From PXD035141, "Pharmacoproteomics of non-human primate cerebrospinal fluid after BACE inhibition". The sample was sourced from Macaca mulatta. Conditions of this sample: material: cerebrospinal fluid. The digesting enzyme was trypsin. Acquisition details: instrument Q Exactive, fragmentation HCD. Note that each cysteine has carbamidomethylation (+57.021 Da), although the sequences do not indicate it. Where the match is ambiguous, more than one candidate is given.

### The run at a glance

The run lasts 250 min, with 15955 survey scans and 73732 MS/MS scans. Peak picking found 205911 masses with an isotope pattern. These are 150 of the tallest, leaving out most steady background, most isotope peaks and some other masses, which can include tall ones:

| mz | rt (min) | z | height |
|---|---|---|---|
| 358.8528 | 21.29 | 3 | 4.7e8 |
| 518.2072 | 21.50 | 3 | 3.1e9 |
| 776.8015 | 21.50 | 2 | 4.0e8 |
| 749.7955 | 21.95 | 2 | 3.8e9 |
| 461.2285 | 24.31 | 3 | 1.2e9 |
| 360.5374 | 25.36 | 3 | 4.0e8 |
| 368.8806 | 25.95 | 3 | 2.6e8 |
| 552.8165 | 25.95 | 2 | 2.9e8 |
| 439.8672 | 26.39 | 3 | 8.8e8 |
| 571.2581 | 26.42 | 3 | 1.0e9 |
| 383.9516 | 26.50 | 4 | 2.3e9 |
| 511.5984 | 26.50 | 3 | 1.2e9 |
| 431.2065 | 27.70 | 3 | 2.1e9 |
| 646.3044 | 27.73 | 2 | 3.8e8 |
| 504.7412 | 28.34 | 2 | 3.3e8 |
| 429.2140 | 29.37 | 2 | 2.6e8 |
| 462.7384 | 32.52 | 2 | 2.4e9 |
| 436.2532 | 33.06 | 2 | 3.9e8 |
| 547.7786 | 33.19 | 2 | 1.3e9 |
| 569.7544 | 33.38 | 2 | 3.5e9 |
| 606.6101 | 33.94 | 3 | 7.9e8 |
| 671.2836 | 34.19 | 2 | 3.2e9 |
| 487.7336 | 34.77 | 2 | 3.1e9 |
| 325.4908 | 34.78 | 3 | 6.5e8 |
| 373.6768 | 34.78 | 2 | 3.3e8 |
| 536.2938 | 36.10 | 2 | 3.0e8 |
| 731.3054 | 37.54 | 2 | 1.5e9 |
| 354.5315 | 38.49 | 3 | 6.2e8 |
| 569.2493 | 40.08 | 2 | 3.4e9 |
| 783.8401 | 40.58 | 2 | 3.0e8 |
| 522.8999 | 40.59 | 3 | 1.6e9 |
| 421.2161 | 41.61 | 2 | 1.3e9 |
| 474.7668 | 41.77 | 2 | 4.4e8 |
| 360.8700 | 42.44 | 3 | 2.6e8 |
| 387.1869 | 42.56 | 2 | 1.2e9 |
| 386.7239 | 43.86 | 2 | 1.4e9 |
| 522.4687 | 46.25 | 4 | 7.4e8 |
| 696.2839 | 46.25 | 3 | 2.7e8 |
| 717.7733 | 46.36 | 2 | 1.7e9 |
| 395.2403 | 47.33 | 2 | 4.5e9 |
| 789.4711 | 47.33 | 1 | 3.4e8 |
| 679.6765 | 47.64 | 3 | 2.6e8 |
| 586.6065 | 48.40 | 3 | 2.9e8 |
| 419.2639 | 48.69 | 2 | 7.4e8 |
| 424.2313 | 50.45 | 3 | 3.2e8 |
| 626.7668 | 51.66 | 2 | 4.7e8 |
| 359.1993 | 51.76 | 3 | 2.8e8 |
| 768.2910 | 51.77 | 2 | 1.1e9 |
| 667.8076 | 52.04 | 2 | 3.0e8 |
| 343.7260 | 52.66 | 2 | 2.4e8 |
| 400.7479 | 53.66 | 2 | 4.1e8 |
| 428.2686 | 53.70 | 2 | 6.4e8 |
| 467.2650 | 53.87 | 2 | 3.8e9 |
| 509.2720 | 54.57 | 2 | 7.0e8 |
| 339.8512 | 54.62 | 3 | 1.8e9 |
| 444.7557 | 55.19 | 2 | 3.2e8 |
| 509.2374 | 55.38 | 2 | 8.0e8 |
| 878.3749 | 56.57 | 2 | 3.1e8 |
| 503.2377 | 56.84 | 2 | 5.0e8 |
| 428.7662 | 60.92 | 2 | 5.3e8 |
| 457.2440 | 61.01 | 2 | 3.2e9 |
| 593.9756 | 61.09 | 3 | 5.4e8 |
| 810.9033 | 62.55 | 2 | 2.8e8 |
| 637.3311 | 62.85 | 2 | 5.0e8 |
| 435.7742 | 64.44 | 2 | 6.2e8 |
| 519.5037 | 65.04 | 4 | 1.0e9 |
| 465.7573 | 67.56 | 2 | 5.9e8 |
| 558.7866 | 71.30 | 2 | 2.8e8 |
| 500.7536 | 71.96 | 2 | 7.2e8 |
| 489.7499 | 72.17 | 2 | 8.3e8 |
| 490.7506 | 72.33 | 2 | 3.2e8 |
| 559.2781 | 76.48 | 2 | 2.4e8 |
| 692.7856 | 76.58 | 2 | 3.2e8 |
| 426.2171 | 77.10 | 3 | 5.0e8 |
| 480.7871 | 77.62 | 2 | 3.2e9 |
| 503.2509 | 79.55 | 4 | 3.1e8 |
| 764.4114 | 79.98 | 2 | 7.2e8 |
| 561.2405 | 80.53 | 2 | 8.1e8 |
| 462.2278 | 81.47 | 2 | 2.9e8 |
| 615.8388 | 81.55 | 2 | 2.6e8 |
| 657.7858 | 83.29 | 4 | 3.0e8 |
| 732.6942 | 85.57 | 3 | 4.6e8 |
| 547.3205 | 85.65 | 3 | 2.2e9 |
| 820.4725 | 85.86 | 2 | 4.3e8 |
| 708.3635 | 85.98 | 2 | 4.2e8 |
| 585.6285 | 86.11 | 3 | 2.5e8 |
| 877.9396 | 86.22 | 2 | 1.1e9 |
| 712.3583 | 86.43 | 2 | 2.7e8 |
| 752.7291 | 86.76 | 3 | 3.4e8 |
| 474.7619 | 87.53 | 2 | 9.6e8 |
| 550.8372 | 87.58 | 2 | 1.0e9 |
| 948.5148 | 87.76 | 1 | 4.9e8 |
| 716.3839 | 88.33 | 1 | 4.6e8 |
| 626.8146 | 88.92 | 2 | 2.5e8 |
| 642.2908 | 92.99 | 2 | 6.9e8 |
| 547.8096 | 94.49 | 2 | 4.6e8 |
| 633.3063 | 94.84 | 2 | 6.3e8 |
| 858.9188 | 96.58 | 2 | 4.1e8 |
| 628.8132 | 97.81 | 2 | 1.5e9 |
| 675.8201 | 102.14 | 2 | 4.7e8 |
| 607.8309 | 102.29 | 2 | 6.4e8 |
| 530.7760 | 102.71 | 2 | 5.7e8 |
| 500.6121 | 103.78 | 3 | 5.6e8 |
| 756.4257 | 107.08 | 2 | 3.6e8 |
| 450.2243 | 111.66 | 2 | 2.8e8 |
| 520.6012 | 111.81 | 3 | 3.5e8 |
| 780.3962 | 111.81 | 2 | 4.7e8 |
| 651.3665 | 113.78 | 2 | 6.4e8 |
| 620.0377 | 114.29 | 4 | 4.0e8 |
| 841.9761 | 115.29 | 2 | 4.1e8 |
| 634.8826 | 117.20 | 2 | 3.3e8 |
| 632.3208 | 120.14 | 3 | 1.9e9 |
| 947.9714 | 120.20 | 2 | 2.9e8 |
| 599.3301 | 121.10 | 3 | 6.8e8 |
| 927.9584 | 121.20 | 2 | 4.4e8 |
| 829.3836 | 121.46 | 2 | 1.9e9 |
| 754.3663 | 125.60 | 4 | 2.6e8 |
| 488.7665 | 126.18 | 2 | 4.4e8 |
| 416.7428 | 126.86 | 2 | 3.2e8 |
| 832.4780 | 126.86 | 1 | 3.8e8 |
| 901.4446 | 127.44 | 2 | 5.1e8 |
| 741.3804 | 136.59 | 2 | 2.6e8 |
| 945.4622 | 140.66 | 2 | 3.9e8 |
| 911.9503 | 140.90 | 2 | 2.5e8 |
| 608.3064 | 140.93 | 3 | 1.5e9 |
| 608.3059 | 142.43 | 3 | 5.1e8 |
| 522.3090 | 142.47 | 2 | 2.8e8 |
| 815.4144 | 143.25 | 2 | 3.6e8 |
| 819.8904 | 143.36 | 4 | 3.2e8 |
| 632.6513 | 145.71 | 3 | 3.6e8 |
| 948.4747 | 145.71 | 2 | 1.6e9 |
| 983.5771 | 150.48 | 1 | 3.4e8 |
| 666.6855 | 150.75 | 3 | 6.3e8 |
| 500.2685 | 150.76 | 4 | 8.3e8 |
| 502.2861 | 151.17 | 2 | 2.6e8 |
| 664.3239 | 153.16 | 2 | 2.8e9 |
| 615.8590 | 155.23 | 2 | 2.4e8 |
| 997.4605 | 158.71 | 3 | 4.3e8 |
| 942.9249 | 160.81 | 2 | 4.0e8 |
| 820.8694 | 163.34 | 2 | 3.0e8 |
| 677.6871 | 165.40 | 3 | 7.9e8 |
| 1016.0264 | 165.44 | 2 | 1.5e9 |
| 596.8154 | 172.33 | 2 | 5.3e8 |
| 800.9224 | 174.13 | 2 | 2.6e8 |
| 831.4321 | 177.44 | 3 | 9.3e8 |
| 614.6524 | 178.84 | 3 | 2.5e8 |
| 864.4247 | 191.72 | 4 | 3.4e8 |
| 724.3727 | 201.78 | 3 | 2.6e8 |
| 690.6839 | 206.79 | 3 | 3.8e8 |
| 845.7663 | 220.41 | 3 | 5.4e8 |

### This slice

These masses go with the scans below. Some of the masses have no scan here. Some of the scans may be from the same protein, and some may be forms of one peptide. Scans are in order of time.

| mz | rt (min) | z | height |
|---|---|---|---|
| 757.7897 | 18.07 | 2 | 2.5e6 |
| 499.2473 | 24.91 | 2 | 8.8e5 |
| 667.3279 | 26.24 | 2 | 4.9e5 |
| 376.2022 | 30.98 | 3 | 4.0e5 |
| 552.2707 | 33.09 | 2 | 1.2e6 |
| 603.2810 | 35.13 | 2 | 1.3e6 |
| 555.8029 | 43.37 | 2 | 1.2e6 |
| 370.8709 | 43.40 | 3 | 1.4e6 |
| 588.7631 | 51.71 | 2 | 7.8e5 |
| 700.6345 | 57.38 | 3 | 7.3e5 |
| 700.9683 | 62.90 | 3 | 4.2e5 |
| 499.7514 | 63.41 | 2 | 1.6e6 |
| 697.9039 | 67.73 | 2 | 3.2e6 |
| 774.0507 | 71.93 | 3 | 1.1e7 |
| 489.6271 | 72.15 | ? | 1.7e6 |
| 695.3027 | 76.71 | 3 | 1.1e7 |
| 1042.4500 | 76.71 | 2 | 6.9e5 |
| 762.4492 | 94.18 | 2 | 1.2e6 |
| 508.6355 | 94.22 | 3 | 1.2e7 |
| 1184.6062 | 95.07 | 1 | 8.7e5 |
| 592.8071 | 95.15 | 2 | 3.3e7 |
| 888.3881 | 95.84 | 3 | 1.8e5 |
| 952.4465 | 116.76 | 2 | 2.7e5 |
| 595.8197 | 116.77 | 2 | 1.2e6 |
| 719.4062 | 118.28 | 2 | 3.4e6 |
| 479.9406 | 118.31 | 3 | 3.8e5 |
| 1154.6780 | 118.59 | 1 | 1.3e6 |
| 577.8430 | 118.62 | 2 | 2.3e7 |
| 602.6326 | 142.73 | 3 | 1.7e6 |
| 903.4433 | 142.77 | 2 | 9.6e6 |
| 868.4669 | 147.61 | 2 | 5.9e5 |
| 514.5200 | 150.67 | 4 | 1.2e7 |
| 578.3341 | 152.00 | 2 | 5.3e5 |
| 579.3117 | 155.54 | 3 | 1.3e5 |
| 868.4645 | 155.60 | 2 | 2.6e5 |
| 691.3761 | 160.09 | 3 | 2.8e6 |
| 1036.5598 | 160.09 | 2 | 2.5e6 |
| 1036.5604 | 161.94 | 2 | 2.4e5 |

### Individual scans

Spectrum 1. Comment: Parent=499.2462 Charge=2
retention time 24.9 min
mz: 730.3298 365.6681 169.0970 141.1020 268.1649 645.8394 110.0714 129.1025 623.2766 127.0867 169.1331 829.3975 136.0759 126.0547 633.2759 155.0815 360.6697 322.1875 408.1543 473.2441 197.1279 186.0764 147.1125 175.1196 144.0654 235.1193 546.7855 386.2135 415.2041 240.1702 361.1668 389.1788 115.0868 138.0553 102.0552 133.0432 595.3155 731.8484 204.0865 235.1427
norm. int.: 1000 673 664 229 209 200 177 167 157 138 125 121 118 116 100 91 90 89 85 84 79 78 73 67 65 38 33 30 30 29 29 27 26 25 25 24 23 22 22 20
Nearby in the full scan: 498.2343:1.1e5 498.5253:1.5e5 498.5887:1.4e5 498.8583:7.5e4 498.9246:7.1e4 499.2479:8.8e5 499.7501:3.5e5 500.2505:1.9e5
Peptide call: APVPCSGPGR (near certain, 99%)
From: Adhesion G protein-coupled receptor B1 (ADGRB1, F7GRY4)
Fragment annotation: 175.1196 [y1], 386.2135 [y4], 473.2441 [y5], 633.2759 [y6], 730.3298 [y7], 365.6681 [y7++], 829.3975 [y8], 415.2041 [y8++], 169.0970 [b2], 268.1649 [b3], 141.1020 [a2], 240.1702 [a3], 127.0867 [internal GP-CO], 155.0815 [internal GP], 169.1331 [internal PV-CO], 197.1279 [internal PV], 133.0432 [Imm-C(cam)]

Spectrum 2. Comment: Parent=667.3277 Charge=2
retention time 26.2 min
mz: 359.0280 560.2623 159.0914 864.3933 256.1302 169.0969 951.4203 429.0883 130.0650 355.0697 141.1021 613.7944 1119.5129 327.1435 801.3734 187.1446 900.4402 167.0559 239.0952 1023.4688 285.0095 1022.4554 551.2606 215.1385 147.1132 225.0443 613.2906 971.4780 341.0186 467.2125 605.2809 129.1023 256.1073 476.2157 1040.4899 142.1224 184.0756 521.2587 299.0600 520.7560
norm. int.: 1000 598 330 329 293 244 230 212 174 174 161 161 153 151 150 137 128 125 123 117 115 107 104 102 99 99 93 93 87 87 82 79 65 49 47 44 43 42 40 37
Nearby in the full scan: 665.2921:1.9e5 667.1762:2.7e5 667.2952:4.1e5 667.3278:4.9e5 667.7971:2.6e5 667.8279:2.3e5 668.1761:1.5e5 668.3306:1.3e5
Peptide call: LTPASPESSSTEK (near certain, 99%)
From: Sequestosome-1 (EGK_17232, G7MUJ2)
Fragment annotation: 147.1132 [y1], 551.2606 [y5], 864.3933 [y8], 951.4203 [y9], 476.2157 [y9++], 1022.4554 [y10], 1119.5129 [y11], 560.2623 [y11++], 215.1385 [b2], 129.1023 [y1-H2O], 467.2125 [y9-H2O++], 1040.4899 [b11-H2O], 187.1446 [a2], 256.1302 [internal PAS]

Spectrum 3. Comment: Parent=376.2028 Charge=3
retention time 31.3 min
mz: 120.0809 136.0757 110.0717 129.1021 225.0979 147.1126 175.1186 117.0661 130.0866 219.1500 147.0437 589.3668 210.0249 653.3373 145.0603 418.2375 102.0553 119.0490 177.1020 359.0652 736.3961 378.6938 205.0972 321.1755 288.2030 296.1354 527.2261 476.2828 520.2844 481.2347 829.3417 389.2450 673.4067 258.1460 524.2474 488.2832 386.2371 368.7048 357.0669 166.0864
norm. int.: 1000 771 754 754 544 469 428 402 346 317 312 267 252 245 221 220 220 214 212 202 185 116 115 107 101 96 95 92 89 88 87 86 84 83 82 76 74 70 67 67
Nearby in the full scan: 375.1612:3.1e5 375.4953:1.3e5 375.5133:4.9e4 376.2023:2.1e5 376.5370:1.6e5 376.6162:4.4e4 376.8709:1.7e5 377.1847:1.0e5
Peptide call: SGFVM[+15.9949]LSNKK (near certain, 99%)
From: Vitamin K-dependent protein S (PROS1, Q28520)
Fragment annotation: 147.1126 [y1], 389.2450 [y3], 476.2828 [y4], 589.3668 [y5], 736.3961 [y6], 368.7048 [y6++], 418.2375 [y7++], 520.2844 [y9++], 145.0603 [b2], 129.1021 [y1-H2O], 130.0866 [y1-NH3], 386.2371 [y7-CH4SO++], 488.2832 [y9-CH4SO++], 117.0661 [a2], 120.0809 [Imm-F]

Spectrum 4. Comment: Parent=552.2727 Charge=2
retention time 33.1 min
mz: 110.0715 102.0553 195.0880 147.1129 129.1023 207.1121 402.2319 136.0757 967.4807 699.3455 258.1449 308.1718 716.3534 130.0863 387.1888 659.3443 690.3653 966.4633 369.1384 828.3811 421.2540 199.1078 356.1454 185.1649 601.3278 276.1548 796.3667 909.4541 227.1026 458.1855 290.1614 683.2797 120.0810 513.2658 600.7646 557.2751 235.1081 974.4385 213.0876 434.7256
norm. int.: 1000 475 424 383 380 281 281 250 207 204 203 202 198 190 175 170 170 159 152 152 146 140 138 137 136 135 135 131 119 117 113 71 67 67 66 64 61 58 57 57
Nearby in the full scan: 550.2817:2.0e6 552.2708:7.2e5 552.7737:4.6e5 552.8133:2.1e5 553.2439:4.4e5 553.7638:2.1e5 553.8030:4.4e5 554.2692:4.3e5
Peptide call: HGILYDEEK (near certain, 99%)
From: Sushi domain-containing protein (EGK_01828, G7MF05)
Fragment annotation: 147.1129 [y1], 276.1548 [y2], 683.2797 [y5], 796.3667 [y6], 909.4541 [y7], 966.4633 [y8], 195.0880 [b2], 308.1718 [b3], 421.2540 [b4], 699.3455 [b6], 828.3811 [b7], 129.1023 [y1-H2O], 130.0863 [y1-NH3], 258.1449 [y2-H2O], 387.1888 [y3-H2O], 290.1614 [b3-H2O], 102.0553 [Imm-E], 110.0715 [Imm-H], 136.0757 [Imm-Y]

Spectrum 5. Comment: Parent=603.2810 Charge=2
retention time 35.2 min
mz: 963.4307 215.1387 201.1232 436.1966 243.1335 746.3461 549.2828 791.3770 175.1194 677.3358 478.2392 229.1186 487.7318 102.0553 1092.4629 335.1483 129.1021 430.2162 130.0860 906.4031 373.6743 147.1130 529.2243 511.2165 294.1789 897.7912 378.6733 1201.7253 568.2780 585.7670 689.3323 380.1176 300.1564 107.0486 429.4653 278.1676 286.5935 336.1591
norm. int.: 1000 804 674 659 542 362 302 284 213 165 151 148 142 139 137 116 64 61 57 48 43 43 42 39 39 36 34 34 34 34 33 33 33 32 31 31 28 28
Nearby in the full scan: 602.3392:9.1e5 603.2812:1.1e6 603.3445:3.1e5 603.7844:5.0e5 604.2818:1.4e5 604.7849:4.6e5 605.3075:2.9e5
Peptide call: LEGDNQITCR (near certain, 99%)
From: Sushi domain-containing protein (EGK_01828, G7MF05)
Fragment annotation: 175.1194 [y1], 335.1483 [y2], 436.1966 [y3], 549.2828 [y4], 677.3358 [y5], 791.3770 [y6], 906.4031 [y7], 963.4307 [y8], 1092.4629 [y9], 243.1335 [b2], 300.1564 [b3], 529.2243 [b5], 511.2165 [b5-H2O], 215.1387 [a2], 102.0553 [Imm-E]

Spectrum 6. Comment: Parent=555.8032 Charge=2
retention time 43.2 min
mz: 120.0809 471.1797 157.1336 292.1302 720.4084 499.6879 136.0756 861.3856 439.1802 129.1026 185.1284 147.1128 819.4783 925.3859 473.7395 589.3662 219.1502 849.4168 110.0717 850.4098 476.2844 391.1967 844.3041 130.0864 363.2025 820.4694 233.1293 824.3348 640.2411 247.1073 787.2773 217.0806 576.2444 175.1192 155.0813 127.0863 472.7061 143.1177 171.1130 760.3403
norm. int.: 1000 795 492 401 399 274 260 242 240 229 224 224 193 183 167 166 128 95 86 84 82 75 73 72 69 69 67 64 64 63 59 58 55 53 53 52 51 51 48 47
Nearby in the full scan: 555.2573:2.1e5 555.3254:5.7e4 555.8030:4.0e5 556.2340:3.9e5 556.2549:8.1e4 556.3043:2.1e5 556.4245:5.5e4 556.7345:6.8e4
Compared with scan 3, the neutral mass is about 15.99 Da lighter. Recurring here: scan 3's y1, y4 and y5. Shifted by that mass: that scan's y6 to 720.4084.
Peptide call: SGFVMLSNKK (near certain, 99%)
From: Vitamin K-dependent protein S (PROS1, Q28520)
Fragment annotation: 147.1128 [y1], 476.2844 [y4], 589.3662 [y5], 720.4084 [y6], 819.4783 [y7], 292.1302 [b3], 391.1967 [b4], 129.1026 [y1-H2O], 130.0864 [y1-NH3], 473.7395 [b9-H2O++], 363.2025 [a4], 120.0809 [Imm-F]

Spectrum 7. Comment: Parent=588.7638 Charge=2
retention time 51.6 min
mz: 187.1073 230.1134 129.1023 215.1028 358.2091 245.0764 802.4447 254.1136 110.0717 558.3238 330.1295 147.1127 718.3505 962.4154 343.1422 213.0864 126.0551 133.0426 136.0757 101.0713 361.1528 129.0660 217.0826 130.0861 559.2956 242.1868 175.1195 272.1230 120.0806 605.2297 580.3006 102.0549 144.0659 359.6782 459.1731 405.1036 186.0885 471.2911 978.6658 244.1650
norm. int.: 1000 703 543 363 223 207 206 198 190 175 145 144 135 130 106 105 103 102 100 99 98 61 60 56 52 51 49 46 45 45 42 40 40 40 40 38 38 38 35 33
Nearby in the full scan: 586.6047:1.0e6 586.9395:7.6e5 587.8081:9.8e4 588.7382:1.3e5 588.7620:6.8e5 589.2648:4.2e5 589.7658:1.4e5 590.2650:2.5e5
Peptide call: DVDECSLKPN (near certain, 99%)
From: Vitamin K-dependent protein S (PROS1, Q28520)
Fragment annotation: 230.1134 [y2], 358.2091 [y3], 471.2911 [y4], 558.3238 [y5], 718.3505 [y6], 359.6782 [y6++], 962.4154 [y8], 215.1028 [b2], 330.1295 [b3], 459.1731 [b4], 213.0864 [y2-NH3], 187.1073 [a2], 217.0826 [internal DE-CO], 242.1868 [internal LK], 245.0764 [internal DE], 343.1422 [internal CSL-H2O], 361.1528 [internal CSL], 102.0549 [Imm-E], 133.0426 [Imm-C(cam)]

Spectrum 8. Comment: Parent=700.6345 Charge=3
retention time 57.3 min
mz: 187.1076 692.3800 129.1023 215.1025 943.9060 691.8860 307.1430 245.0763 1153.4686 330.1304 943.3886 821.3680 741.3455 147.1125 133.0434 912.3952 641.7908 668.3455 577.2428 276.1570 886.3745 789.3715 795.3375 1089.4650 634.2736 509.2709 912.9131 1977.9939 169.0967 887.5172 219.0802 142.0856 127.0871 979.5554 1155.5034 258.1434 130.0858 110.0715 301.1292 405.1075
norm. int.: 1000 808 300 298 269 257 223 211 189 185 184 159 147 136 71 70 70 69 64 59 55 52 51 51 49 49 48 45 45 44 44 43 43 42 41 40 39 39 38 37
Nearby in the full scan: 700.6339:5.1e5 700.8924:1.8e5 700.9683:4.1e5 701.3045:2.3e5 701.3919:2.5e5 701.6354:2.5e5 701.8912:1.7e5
Against scan 7, the neutral mass is about 923.37 Da heavier. The peaks in common include scan 7's b2 and b3. Shifted by that mass, divided by the ion's charge: that scan's y2 to 1153.4686 (y10 here), y6++ to 821.3680 (y14++ here).
Peptide call: DVDECSLKPNM[+15.9949]CGTAVCK (very likely, 90%)
From: Vitamin K-dependent protein S (PROS1, Q28520)
Fragment annotation: 147.1125 [y1], 307.1430 [y2], 795.3375 [y7], 1153.4686 [y10], 577.2428 [y10++], 741.3455 [y13++], 821.3680 [y14++], 943.3886 [y16++], 215.1025 [b2], 330.1304 [b3], 129.1023 [y1-H2O], 130.0858 [y1-NH3], 187.1076 [a2], 245.0763 [internal DE], 405.1075 [internal DEC], 133.0434 [Imm-C(cam)]

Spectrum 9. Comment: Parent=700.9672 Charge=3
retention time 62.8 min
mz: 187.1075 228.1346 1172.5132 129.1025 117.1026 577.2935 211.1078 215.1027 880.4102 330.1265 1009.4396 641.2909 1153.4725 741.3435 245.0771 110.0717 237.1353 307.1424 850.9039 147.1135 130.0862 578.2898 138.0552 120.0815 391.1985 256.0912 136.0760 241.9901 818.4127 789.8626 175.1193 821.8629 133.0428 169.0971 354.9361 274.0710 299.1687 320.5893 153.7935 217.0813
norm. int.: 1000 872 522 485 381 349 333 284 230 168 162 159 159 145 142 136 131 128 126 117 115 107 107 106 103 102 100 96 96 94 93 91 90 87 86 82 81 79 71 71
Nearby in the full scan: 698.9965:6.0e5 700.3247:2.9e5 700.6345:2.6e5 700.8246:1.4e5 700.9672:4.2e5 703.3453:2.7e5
Peptide call: DVDECSLKPNM[+15.9949]CGTAVCK selected as M+1 (very likely, 85%); or none of these (long shot, 15%)
From: Vitamin K-dependent protein S (PROS1, Q28520)
Fragment annotation: 147.1135 [y1], 307.1424 [y2], 578.2898 [y5], 1153.4725 [y10], 641.2909 [y11++], 741.3435 [y13++], 215.1027 [b2], 330.1265 [b3], 129.1025 [y1-H2O], 130.0862 [y1-NH3], 187.1075 [a2], 133.0428 [Imm-C(cam)]

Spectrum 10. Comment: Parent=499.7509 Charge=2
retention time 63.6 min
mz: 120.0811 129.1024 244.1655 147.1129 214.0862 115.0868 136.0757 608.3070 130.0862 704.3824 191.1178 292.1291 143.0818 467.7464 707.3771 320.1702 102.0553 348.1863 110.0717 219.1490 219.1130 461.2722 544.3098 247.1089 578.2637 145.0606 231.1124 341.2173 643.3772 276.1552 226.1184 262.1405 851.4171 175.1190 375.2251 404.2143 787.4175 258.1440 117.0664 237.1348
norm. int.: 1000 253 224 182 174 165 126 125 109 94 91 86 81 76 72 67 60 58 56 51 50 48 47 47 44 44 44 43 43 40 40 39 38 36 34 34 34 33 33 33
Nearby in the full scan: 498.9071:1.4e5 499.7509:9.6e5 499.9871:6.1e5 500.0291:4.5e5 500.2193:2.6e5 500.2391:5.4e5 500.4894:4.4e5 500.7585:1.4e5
Compared with scan 3, the neutral mass is about 128.10 Da lighter. Shared peaks include scan 3's b2 and y1. Moved by the same mass: scan 3's y4 to 348.1863 (y3 here), y5 to 461.2722 (y4 here), y6 to 608.3070 (y5 here).
Peptide call: SGFVM[+15.9949]LSNK (near certain, 99%)
From: Vitamin K-dependent protein S (PROS1, Q28520)
Fragment annotation: 147.1129 [y1], 348.1863 [y3], 461.2722 [y4], 608.3070 [y5], 707.3771 [y6], 145.0606 [b2], 292.1291 [b3], 129.1024 [y1-H2O], 130.0862 [y1-NH3], 544.3098 [y5-CH4SO], 643.3772 [y6-CH4SO], 117.0664 [a2], 247.1089 [internal VM[+15.9949]], 120.0811 [Imm-F]

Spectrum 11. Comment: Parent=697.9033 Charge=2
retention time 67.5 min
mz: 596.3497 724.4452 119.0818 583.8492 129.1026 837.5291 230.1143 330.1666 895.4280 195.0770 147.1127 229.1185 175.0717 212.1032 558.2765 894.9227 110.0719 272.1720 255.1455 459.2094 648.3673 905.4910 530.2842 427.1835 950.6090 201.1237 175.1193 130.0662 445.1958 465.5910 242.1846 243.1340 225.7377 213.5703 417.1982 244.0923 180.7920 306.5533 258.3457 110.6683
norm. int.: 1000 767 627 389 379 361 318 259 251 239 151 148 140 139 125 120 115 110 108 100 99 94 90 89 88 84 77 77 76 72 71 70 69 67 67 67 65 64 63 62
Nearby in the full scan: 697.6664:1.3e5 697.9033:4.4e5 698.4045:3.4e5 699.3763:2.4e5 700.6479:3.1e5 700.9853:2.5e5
Peptide call: VESELIKPINPR (near certain, 99%)
From: Vitamin K-dependent protein S (PROS1, Q28520)
Fragment annotation: 175.1193 [y1], 272.1720 [y2], 596.3497 [y5], 724.4452 [y6], 837.5291 [y7], 950.6090 [y8], 583.8492 [y10++], 648.3673 [y11++], 229.1185 [b2], 445.1958 [b4], 558.2765 [b5], 255.1455 [y2-NH3], 427.1835 [b4-H2O], 201.1237 [a2], 417.1982 [a4], 530.2842 [a5], 212.1032 [internal NP], 242.1846 [internal IK], 243.1340 [internal EL], 330.1666 [internal SEL], 459.2094 [internal ESEL]

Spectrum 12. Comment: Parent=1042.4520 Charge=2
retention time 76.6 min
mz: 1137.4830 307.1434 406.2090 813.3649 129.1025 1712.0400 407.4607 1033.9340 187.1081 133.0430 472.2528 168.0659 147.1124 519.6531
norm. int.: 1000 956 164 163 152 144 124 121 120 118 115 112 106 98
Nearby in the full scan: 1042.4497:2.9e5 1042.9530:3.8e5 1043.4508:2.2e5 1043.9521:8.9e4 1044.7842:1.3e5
Against scan 8, this peptide measures about 15.99 Da lighter. Shared peaks include that scan's y1 and y2. Moved by the same mass, divided by the ion's charge: scan 8's y10 to 1137.4830, y14++ to 813.3649.
Peptide call: DVDECSLKPNMCGTAVCK (very likely, 90%)
From: Vitamin K-dependent protein S (PROS1, Q28520)
Fragment annotation: 147.1124 [y1], 307.1434 [y2], 406.2090 [y3], 1137.4830 [y10], 813.3649 [y14++], 129.1025 [y1-H2O], 187.1081 [a2], 1033.9340 [parent-NH3++], 133.0430 [Imm-C(cam)]

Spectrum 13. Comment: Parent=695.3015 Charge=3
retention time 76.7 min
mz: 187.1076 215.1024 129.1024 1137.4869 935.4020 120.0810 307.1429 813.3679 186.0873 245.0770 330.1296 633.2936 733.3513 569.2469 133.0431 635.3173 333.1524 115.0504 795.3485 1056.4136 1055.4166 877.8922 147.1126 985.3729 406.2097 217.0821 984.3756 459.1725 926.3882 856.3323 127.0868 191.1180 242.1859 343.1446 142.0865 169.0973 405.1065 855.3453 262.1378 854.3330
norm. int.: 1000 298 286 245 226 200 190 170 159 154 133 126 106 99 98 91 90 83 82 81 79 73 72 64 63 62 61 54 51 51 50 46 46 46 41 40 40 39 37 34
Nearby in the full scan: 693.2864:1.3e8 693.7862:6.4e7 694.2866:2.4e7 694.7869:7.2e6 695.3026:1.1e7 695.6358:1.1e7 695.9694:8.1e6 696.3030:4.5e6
The same neutral mass as scan 12, at another charge and at about the same time. The peaks in common include scan 12's y1, y2, y3, y10 and y14++.
Peptide call: DVDECSLKPNMCGTAVCK (near certain, 99%)
From: Vitamin K-dependent protein S (PROS1, Q28520)
Fragment annotation: 147.1126 [y1], 307.1429 [y2], 406.2097 [y3], 635.3173 [y6], 795.3485 [y7], 926.3882 [y8], 1137.4869 [y10], 569.2469 [y10++], 633.2936 [y11++], 733.3513 [y13++], 813.3679 [y14++], 877.8922 [y15++], 935.4020 [y16++], 215.1024 [b2], 330.1296 [b3], 459.1725 [b4], 129.1024 [y1-H2O], 187.1076 [a2], 217.0821 [internal DE-CO], 242.1859 [internal LK], 245.0770 [internal DE], 343.1446 [internal PNM], 405.1065 [internal DEC], 133.0431 [Imm-C(cam)]

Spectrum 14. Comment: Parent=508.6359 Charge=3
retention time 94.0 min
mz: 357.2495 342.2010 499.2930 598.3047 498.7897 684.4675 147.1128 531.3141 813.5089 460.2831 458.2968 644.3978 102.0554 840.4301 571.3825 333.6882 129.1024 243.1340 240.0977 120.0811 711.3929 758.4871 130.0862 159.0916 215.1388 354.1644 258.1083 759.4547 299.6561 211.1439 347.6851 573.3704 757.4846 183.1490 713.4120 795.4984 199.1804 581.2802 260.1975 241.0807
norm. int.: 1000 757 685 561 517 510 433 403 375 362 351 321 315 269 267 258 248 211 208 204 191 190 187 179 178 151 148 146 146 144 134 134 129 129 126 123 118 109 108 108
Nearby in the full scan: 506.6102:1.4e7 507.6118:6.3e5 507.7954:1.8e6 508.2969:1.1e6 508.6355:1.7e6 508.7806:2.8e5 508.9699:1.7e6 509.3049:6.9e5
Peptide call: VNRNNLELLTPLK (near certain, 99%)
From: Vitamin K-dependent protein S (PROS1, Q28520)
Fragment annotation: 147.1128 [y1], 260.1975 [y2], 357.2495 [y3], 458.2968 [y4], 571.3825 [y5], 684.4675 [y6], 813.5089 [y7], 598.3047 [b5], 299.6561 [b5++], 711.3929 [b6], 840.4301 [b7], 129.1024 [y1-H2O], 130.0862 [y1-NH3], 795.4984 [y7-H2O], 581.2802 [b5-NH3], 347.6851 [b6-NH3++], 183.1490 [internal PL-CO], 211.1439 [internal PL], 215.1388 [internal LT], 243.1340 [internal LE], 102.0554 [Imm-E]

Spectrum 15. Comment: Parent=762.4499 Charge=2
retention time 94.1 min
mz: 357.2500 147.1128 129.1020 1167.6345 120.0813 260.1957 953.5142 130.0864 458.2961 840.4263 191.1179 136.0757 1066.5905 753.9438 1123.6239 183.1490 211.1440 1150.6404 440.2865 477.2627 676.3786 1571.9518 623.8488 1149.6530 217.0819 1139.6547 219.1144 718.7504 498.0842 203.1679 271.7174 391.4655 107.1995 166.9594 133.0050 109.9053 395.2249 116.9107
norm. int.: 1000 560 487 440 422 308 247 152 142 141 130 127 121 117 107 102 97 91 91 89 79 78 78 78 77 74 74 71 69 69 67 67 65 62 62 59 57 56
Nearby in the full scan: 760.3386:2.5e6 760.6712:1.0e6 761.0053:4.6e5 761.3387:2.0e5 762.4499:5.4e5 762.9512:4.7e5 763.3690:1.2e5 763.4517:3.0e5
The same neutral mass as scan 14, in a different charge state and at about the same time. Shared peaks include scan 14's b7, y1, y2, y3 and y4.
Peptide call: VNRNNLELLTPLK (near certain, 99%)
From: Vitamin K-dependent protein S (PROS1, Q28520)
Fragment annotation: 147.1128 [y1], 260.1957 [y2], 357.2500 [y3], 458.2961 [y4], 840.4263 [b7], 953.5142 [b8], 477.2627 [b8++], 1066.5905 [b9], 1167.6345 [b10], 129.1020 [y1-H2O], 130.0864 [y1-NH3], 440.2865 [y4-H2O], 1149.6530 [b10-H2O], 1150.6404 [b10-NH3], 623.8488 [b11-H2O++], 1139.6547 [a10], 753.9438 [parent-NH3++], 183.1490 [internal PL-CO], 211.1440 [internal PL]

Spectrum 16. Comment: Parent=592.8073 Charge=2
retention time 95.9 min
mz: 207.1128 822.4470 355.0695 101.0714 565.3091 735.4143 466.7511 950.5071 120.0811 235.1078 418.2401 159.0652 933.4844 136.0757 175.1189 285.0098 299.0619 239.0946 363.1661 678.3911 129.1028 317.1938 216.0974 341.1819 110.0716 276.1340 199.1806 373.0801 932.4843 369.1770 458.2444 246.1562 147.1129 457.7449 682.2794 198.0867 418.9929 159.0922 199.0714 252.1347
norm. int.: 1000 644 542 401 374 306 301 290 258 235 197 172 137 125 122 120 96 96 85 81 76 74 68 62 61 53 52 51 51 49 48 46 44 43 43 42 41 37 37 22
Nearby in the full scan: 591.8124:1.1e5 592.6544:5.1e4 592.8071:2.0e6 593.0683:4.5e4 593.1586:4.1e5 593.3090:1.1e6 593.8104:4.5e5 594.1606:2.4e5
Peptide call: SFQSGLFTAAR (near certain, 99%)
From: Vitamin K-dependent protein S (PROS1, Q28520)
Fragment annotation: 175.1189 [y1], 246.1562 [y2], 317.1938 [y3], 418.2401 [y4], 565.3091 [y5], 678.3911 [y6], 735.4143 [y7], 822.4470 [y8], 950.5071 [y9], 235.1078 [b2], 363.1661 [b3], 933.4844 [y9-NH3], 466.7511 [y9-H2O++], 207.1128 [a2], 198.0867 [internal QS-H2O], 216.0974 [internal QS], 276.1340 [internal FQ], 101.0714 [Imm-Q], 120.0811 [Imm-F]

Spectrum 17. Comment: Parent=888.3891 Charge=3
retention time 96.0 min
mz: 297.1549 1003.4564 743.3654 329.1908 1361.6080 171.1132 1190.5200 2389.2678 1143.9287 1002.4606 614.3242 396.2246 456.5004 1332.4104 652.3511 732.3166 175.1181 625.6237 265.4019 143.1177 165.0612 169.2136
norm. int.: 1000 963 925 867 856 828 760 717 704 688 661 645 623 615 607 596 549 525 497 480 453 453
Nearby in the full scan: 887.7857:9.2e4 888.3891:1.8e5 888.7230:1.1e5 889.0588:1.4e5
Peptide call: GIETPQCDQSTGQCVCVEGVEGPR (very likely, 90%)
From: Laminin subunit beta-1 (EGK_14036, G7MM43)
Fragment annotation: 175.1181 [y1], 329.1908 [y3], 614.3242 [y6], 743.3654 [y7], 1002.4606 [y9], 171.1132 [b2], 143.1177 [a2]

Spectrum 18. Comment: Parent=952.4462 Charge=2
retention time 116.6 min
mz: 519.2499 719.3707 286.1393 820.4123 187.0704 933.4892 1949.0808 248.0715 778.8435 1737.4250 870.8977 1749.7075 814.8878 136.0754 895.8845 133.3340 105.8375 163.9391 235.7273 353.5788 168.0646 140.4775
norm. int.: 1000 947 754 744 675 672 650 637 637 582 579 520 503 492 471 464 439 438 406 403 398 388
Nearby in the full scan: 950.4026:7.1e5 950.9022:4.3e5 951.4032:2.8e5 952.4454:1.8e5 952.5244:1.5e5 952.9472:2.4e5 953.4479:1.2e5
Peptide call: DAVAGGPENCLTSLTQDR (very likely, 90%)
From: Adhesion G protein-coupled receptor B1 (ADGRB1, F7GRY4)
Fragment annotation: 519.2499 [y4], 719.3707 [y6], 820.4123 [y7], 933.4892 [y8], 187.0704 [b2], 286.1393 [b3]

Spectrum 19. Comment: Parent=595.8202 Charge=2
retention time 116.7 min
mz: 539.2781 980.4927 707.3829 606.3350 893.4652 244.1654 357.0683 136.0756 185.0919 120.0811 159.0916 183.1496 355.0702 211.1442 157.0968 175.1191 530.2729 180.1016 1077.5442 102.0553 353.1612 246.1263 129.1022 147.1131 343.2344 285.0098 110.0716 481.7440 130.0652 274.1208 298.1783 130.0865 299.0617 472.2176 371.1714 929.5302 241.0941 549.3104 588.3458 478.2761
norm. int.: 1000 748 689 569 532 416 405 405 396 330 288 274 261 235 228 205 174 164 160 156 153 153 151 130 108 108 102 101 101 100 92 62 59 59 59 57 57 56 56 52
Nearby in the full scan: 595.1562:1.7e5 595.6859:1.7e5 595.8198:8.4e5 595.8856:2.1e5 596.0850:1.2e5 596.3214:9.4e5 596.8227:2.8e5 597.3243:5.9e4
Peptide call: IPSWTGAGFVR (near certain, 99%)
From: Laminin subunit beta-1 (EGK_14036, G7MM43)
Fragment annotation: 175.1191 [y1], 478.2761 [y4], 549.3104 [y5], 606.3350 [y6], 707.3829 [y7], 893.4652 [y8], 980.4927 [y9], 1077.5442 [y10], 539.2781 [y10++], 211.1442 [b2], 298.1783 [b3], 481.7440 [y9-H2O++], 530.2729 [y10-H2O++], 183.1496 [a2], 157.0968 [internal PS-CO], 185.0919 [internal PS], 274.1208 [internal SW], 353.1612 [internal PSW-H2O], 371.1714 [internal PSW], 472.2176 [internal PSWT], 120.0811 [Imm-F], 159.0916 [Imm-W]

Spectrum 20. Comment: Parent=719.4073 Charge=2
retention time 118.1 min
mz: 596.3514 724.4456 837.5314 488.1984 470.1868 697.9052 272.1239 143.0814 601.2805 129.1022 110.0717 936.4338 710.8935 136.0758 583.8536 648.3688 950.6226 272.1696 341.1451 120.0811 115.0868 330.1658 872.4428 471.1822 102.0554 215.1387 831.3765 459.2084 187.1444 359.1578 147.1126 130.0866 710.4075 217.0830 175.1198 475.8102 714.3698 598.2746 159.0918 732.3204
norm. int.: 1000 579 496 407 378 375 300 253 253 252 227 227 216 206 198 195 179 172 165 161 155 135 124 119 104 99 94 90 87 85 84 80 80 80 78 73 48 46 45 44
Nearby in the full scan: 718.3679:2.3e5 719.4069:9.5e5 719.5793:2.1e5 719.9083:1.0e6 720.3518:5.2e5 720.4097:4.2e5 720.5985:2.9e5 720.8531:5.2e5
Relative to scan 11, this peptide measures about 43.01 Da heavier. The peaks in common include scan 11's y1, y2, y5, y6, y7, y8, y10++ and y11++. Shifted by that mass: that scan's b2 to 272.1239, b4 to 488.1984, b5 to 601.2805.
Peptide call: [+43.0058]-VESELIKPINPR (very likely, 90%)
From: Vitamin K-dependent protein S (PROS1, Q28520)
Fragment annotation: 175.1198 [y1], 272.1696 [y2], 596.3514 [y5], 724.4456 [y6], 837.5314 [y7], 950.6226 [y8], 475.8102 [y8++], 583.8536 [y10++], 648.3688 [y11++], 143.0814 [b1], 272.1239 [b2], 359.1578 [b3], 488.1984 [b4], 601.2805 [b5], 714.3698 [b6], 341.1451 [b3-H2O], 470.1868 [b4-H2O], 115.0868 [a1], 710.4075 [parent-H2O++], 710.8935 [parent-NH3++], 217.0830 [internal ES], 330.1658 [internal SEL], 459.2084 [internal ESEL], 102.0554 [Imm-E]

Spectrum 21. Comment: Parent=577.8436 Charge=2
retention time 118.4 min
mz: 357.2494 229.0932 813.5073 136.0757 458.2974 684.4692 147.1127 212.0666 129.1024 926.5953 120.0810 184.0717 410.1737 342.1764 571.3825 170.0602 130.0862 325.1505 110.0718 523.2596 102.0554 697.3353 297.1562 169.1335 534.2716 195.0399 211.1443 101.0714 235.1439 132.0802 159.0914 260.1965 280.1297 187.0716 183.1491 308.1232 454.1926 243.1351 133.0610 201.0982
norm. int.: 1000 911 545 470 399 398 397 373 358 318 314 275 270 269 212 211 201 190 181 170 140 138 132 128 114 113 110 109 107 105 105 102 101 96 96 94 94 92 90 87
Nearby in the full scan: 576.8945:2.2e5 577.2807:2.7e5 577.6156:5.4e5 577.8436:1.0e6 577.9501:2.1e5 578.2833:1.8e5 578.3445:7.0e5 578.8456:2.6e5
Against scan 15, this peptide measures about 369.21 Da lighter. Shared peaks include that scan's y1, y2, y3 and y4.
Peptide call: NNLELLTPLK (near certain, 99%)
From: Vitamin K-dependent protein S (PROS1, Q28520)
Fragment annotation: 147.1127 [y1], 260.1965 [y2], 357.2494 [y3], 458.2974 [y4], 571.3825 [y5], 684.4692 [y6], 813.5073 [y7], 926.5953 [y8], 229.0932 [b2], 342.1764 [b3], 129.1024 [y1-H2O], 130.0862 [y1-NH3], 212.0666 [b2-NH3], 325.1505 [b3-NH3], 454.1926 [b4-NH3], 201.0982 [a2], 183.1491 [internal PL-CO], 211.1443 [internal PL], 243.1351 [internal LE], 102.0554 [Imm-E]

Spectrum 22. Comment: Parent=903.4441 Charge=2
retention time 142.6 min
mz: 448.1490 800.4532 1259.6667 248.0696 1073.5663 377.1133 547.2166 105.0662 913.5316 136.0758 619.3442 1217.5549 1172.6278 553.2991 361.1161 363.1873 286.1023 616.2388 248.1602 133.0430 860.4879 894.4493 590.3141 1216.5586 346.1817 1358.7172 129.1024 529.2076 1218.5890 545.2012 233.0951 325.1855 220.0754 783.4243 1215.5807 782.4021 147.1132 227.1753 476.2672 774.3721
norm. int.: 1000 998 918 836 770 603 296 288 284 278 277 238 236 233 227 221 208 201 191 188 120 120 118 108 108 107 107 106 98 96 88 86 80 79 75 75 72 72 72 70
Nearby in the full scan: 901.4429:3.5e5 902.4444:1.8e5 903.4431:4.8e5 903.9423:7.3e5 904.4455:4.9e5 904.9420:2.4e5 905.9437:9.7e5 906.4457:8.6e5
Peptide call: SCEAVSVCLPLNLDTK (near certain, 99%)
From: Vitamin K-dependent protein S (PROS1, Q28520)
Fragment annotation: 147.1132 [y1], 248.1602 [y2], 363.1873 [y3], 476.2672 [y4], 590.3141 [y5], 800.4532 [y7], 913.5316 [y8], 1073.5663 [y9], 1172.6278 [y10], 1259.6667 [y11], 1358.7172 [y12], 248.0696 [b2], 377.1133 [b3], 448.1490 [b4], 547.2166 [b5], 1216.5586 [b11], 129.1024 [y1-H2O], 783.4243 [y7-NH3], 529.2076 [b5-H2O], 616.2388 [b6-H2O], 220.0754 [a2], 325.1855 [internal PLN], 361.1161 [internal CEA], 553.2991 [internal PLNLD], 133.0430 [Imm-C(cam)]

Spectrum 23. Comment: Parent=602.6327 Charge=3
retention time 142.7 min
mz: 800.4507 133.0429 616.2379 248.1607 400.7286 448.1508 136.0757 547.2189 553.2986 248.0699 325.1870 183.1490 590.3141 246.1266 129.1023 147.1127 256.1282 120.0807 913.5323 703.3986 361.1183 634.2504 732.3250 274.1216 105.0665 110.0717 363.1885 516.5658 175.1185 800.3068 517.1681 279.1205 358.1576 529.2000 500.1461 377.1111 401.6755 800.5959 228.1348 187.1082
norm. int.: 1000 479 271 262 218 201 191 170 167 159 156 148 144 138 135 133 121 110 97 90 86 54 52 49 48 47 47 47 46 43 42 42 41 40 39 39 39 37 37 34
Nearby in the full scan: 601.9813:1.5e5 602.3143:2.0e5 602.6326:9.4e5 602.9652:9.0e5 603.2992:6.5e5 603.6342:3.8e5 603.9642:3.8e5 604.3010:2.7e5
Same neutral mass as scan 22, at another charge and at about the same time. Shared peaks include scan 22's b4, b5, y1, y2, y3, y5, y7 and y8.
Peptide call: SCEAVSVCLPLNLDTK (near certain, 99%)
From: Vitamin K-dependent protein S (PROS1, Q28520)
Fragment annotation: 147.1127 [y1], 248.1607 [y2], 363.1885 [y3], 590.3141 [y5], 703.3986 [y6], 800.4507 [y7], 400.7286 [y7++], 913.5323 [y8], 248.0699 [b2], 377.1111 [b3], 448.1508 [b4], 547.2189 [b5], 634.2504 [b6], 129.1023 [y1-H2O], 616.2379 [b6-H2O], 187.1082 [internal VS], 228.1348 [internal LN], 246.1266 [internal CL-CO], 274.1216 [internal CL], 325.1870 [internal PLN], 361.1183 [internal CEA], 553.2986 [internal PLNLD], 133.0429 [Imm-C(cam)]

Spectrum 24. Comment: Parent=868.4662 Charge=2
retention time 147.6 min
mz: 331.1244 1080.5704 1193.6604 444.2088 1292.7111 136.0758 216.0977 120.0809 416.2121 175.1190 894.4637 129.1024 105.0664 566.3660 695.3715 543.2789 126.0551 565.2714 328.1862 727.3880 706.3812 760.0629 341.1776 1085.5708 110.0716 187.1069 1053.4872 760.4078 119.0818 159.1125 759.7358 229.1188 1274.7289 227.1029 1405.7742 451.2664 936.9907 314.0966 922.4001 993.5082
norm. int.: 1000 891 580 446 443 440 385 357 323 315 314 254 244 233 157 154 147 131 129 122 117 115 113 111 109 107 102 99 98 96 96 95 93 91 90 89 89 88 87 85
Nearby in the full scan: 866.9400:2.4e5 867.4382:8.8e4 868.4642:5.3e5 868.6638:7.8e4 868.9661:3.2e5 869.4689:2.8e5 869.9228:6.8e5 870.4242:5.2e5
Peptide call: SQDIVISVENTVIYR (near certain, 99%)
From: Vitamin K-dependent protein S (PROS1, Q28520)
Fragment annotation: 175.1190 [y1], 451.2664 [y3], 894.4637 [y7], 1080.5704 [y9], 1193.6604 [y10], 1292.7111 [y11], 216.0977 [b2], 331.1244 [b3], 444.2088 [b4], 543.2789 [b5], 314.0966 [b3-NH3], 416.2121 [a4], 159.1125 [internal SV-CO], 187.1069 [internal SV], 229.1188 [internal DI], 328.1862 [internal DIV], 136.0758 [Imm-Y]

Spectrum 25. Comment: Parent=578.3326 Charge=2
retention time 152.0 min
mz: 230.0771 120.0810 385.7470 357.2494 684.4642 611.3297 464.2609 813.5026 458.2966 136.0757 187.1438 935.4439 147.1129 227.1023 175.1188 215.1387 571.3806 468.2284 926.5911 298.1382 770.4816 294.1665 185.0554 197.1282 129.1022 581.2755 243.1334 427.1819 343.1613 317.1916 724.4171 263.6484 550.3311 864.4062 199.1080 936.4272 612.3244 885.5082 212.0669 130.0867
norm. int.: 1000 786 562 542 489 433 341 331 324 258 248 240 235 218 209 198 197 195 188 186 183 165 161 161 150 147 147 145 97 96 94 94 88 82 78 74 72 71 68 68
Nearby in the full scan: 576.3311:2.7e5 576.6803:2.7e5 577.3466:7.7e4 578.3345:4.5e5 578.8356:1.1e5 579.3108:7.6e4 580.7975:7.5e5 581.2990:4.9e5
Against scan 21, this peptide measures about 0.98 Da heavier. Recurring here: that scan's y1, y3, y4, y5, y6, y7 and y8. Shifted by that mass: that scan's b2 to 230.0771, b3 to 343.1613.
Peptide call: NN[+0.9840]LELLTPLK (likely, 65%); or N[+0.9840]NLELLTPLK (long shot, 35%)
Localization is not certain.
From: Vitamin K-dependent protein S (PROS1, Q28520)
Fragment annotation under the best match: 147.1129 [y1], 357.2494 [y3], 458.2966 [y4], 571.3806 [y5], 684.4642 [y6], 813.5026 [y7], 926.5911 [y8], 230.0771 [b2], 343.1613 [b3], 129.1022 [y1-H2O], 130.0867 [y1-NH3], 212.0669 [b2-H2O]

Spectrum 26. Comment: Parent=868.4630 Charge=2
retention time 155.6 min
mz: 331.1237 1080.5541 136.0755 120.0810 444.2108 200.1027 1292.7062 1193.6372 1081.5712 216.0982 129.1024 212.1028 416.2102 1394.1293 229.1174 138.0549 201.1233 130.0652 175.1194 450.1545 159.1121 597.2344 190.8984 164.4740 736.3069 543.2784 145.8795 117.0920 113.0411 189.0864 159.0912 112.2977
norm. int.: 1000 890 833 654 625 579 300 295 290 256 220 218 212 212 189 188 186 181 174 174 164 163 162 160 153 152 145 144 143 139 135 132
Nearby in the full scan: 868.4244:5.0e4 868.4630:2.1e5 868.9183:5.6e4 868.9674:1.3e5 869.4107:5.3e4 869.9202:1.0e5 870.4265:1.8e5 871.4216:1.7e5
Same precursor as scan 24, but 8 min later. The peaks in common include scan 24's b2, b3, b4, b5, y1, y9, y10 and y11.
Peptide call: SQDIVISVENTVIYR (very likely, 90%)
From: Vitamin K-dependent protein S (PROS1, Q28520)
Fragment annotation: 175.1194 [y1], 1080.5541 [y9], 1193.6372 [y10], 1292.7062 [y11], 216.0982 [b2], 331.1237 [b3], 444.2108 [b4], 543.2784 [b5], 416.2102 [a4], 201.1233 [internal IS], 229.1174 [internal DI], 136.0755 [Imm-Y]

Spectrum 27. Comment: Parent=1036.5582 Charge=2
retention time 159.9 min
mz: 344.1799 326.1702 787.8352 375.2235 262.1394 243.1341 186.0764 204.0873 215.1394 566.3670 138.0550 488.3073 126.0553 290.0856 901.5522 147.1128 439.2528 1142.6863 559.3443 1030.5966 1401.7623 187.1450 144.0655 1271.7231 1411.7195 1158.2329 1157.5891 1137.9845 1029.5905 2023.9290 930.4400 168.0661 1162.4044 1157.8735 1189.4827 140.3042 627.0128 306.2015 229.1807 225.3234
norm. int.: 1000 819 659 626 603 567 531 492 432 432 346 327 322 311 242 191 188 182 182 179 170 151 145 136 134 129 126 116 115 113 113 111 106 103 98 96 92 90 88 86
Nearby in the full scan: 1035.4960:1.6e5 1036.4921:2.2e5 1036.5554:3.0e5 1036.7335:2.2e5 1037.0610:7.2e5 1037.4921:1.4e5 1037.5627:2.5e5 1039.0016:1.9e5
Peptide call: IETISQEELQTQLAILDK (near certain, 99%)
From: Vitamin K-dependent protein S (PROS1, Q28520)
Fragment annotation: 147.1128 [y1], 262.1394 [y2], 375.2235 [y3], 488.3073 [y4], 559.3443 [y5], 1029.5905 [y9], 1142.6863 [y10], 1271.7231 [y11], 243.1341 [b2], 344.1799 [b3], 930.4400 [b8], 326.1702 [b3-H2O], 439.2528 [b4-H2O], 215.1394 [a2]

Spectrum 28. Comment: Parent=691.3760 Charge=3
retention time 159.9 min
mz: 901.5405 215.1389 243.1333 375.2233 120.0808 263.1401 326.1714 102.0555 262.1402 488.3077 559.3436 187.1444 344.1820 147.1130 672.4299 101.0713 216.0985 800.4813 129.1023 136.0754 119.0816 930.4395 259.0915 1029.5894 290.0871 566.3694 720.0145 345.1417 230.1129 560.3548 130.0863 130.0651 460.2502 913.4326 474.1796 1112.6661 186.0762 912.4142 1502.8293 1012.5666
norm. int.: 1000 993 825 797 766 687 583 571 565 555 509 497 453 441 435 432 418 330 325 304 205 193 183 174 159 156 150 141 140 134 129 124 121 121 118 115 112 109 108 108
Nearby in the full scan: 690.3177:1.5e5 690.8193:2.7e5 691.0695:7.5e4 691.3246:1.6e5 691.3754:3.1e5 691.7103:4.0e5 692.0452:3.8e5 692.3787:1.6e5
The same neutral mass as scan 27, in a different charge state and at about the same time. Recurring here: that scan's b3, b8, y1, y2, y3, y4, y5 and y9.
Peptide call: IETISQEELQTQLAILDK (near certain, 99%)
From: Vitamin K-dependent protein S (PROS1, Q28520)
Fragment annotation: 147.1130 [y1], 262.1402 [y2], 375.2233 [y3], 488.3077 [y4], 559.3436 [y5], 672.4299 [y6], 800.4813 [y7], 901.5405 [y8], 1029.5894 [y9], 243.1333 [b2], 344.1820 [b3], 930.4395 [b8], 129.1023 [y1-H2O], 130.0863 [y1-NH3], 1012.5666 [y9-NH3], 326.1714 [b3-H2O], 215.1389 [a2], 216.0985 [internal SQ], 230.1129 [internal QT], 259.0915 [internal EE], 345.1417 [internal SQE], 474.1796 [internal SQEE], 101.0713 [Imm-Q], 102.0555 [Imm-E]

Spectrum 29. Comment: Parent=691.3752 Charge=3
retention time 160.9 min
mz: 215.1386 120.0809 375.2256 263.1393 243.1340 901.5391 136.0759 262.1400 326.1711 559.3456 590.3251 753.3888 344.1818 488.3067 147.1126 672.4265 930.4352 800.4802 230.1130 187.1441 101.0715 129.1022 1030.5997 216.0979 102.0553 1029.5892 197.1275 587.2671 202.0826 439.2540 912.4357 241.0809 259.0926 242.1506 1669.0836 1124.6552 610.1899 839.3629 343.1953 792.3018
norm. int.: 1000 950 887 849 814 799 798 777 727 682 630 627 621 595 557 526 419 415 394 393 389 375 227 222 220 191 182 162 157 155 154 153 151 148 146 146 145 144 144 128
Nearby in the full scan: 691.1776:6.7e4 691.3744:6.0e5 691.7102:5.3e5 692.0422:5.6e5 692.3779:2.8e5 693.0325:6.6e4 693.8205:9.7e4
The same neutral mass as scan 27, in a different charge state. Shared peaks include scan 27's b3, b8, y1, y2, y3, y4, y5 and y9.
Peptide call: IETISQEELQTQLAILDK (near certain, 99%)
From: Vitamin K-dependent protein S (PROS1, Q28520)
Fragment annotation: 147.1126 [y1], 262.1400 [y2], 375.2256 [y3], 488.3067 [y4], 559.3456 [y5], 672.4265 [y6], 800.4802 [y7], 901.5391 [y8], 1029.5892 [y9], 243.1340 [b2], 344.1818 [b3], 930.4352 [b8], 129.1022 [y1-H2O], 1124.6552 [y10-H2O], 326.1711 [b3-H2O], 439.2540 [b4-H2O], 912.4357 [b8-H2O], 215.1386 [a2], 216.0979 [internal SQ], 230.1130 [internal QT], 241.0809 [internal EE-H2O], 242.1506 [internal LQ], 259.0926 [internal EE], 343.1953 [internal LQT], 101.0715 [Imm-Q], 102.0553 [Imm-E], 1030.5997 [y9 M+1]

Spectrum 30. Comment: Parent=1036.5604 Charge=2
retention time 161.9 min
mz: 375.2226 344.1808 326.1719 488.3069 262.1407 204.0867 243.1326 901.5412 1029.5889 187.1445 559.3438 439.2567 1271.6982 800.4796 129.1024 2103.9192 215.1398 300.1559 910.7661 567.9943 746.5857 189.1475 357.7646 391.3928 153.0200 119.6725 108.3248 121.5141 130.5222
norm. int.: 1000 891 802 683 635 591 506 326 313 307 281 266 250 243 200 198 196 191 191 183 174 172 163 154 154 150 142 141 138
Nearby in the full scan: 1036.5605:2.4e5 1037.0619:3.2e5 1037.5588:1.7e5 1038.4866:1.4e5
The same neutral mass as scan 28, in a different charge state, but 2 min later. Recurring here: that scan's b3, y2, y3, y4, y5, y7, y8 and y9.
Peptide call: IETISQEELQTQLAILDK (near certain, 99%)
From: Vitamin K-dependent protein S (PROS1, Q28520)
Fragment annotation: 262.1407 [y2], 375.2226 [y3], 488.3069 [y4], 559.3438 [y5], 800.4796 [y7], 901.5412 [y8], 1029.5889 [y9], 1271.6982 [y11], 243.1326 [b2], 344.1808 [b3], 129.1024 [y1-H2O], 326.1719 [b3-H2O], 439.2567 [b4-H2O], 215.1398 [a2]

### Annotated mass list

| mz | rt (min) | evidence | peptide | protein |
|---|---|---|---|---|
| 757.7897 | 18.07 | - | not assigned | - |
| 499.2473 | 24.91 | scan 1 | APVPCSGPGR | ADGRB1 |
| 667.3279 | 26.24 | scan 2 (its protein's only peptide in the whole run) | LTPASPESSSTEK | Sequestosome-1 (G7MUJ2) (rests on one peptide) |
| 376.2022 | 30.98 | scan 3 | SGFVM[+15.9949]LSNKK | PROS1 |
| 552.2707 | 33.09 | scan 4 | HGILYDEEK | Sushi domain-containing protein (G7MF05) |
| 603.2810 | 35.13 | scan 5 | LEGDNQITCR | Sushi domain-containing protein (G7MF05) |
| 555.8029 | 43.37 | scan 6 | SGFVMLSNKK | PROS1 |
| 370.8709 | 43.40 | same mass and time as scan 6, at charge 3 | SGFVMLSNKK | PROS1 |
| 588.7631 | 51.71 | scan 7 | DVDECSLKPN | PROS1 |
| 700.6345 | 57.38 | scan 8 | DVDECSLKPNM[+15.9949]CGTAVCK | PROS1 |
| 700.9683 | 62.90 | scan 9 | DVDECSLKPNM[+15.9949]CGTAVCK selected as M+1 | PROS1 |
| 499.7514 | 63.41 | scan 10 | SGFVM[+15.9949]LSNK | PROS1 |
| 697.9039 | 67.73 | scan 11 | VESELIKPINPR | PROS1 |
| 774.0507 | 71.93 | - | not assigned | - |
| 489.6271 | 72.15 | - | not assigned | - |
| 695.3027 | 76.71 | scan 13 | DVDECSLKPNMCGTAVCK | PROS1 |
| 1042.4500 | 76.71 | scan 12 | DVDECSLKPNMCGTAVCK | PROS1 |
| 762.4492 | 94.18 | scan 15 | VNRNNLELLTPLK | PROS1 |
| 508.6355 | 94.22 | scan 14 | VNRNNLELLTPLK | PROS1 |
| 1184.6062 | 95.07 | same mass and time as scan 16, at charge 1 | SFQSGLFTAAR | PROS1 |
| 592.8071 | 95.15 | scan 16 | SFQSGLFTAAR | PROS1 |
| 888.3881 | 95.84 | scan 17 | GIETPQCDQSTGQCVCVEGVEGPR | Laminin subunit beta-1 (G7MM43) |
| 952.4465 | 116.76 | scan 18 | DAVAGGPENCLTSLTQDR | ADGRB1 |
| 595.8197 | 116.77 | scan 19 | IPSWTGAGFVR | Laminin subunit beta-1 (G7MM43) |
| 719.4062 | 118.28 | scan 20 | [+43.0058]-VESELIKPINPR | PROS1 |
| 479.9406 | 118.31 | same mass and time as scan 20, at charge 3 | [+43.0058]-VESELIKPINPR | PROS1 |
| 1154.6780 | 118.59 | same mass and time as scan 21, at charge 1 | NNLELLTPLK | PROS1 |
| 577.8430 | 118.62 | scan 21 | NNLELLTPLK | PROS1 |
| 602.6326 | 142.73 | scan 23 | SCEAVSVCLPLNLDTK | PROS1 |
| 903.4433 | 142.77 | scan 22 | SCEAVSVCLPLNLDTK | PROS1 |
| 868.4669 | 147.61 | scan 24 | SQDIVISVENTVIYR | PROS1 |
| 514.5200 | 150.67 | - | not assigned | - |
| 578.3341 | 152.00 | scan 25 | NN[+0.9840]LELLTPLK (site uncertain) | PROS1 |
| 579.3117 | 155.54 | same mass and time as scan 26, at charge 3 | SQDIVISVENTVIYR | PROS1 |
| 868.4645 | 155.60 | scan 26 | SQDIVISVENTVIYR | PROS1 |
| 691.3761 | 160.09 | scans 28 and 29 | IETISQEELQTQLAILDK | PROS1 |
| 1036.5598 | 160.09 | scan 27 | IETISQEELQTQLAILDK | PROS1 |
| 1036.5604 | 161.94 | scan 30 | IETISQEELQTQLAILDK | PROS1 |

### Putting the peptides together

- Scans 1 and 18: 2 peptides of Adhesion G protein-coupled receptor B1 (ADGRB1, F7GRY4). These scans cover residues 89-98 and 238-255 of its 1585 residues.
- Scans 3, 6, 7, 8, 9, 10, 11, 12, 13, 14, 15, 16, 20, 21, 22, 23, 24, 25, 26, 27, 28, 29 and 30: 11 peptides of Vitamin K-dependent protein S (PROS1, Q28520). These scans cover residues 64-74, 161-170, 174-191, 254-269, 407-418, 520-534 and 552-582 of its 649 residues.
- Scans 4 and 5: 2 peptides of Sushi domain-containing protein (EGK_01828, G7MF05). These scans cover residues 30-38 and 184-193 of its 270 residues.
- Scans 17 and 19: 2 peptides of Laminin subunit beta-1 (EGK_14036, G7MM43). These scans cover residues 604-614 and 1162-1185 of its 1810 residues.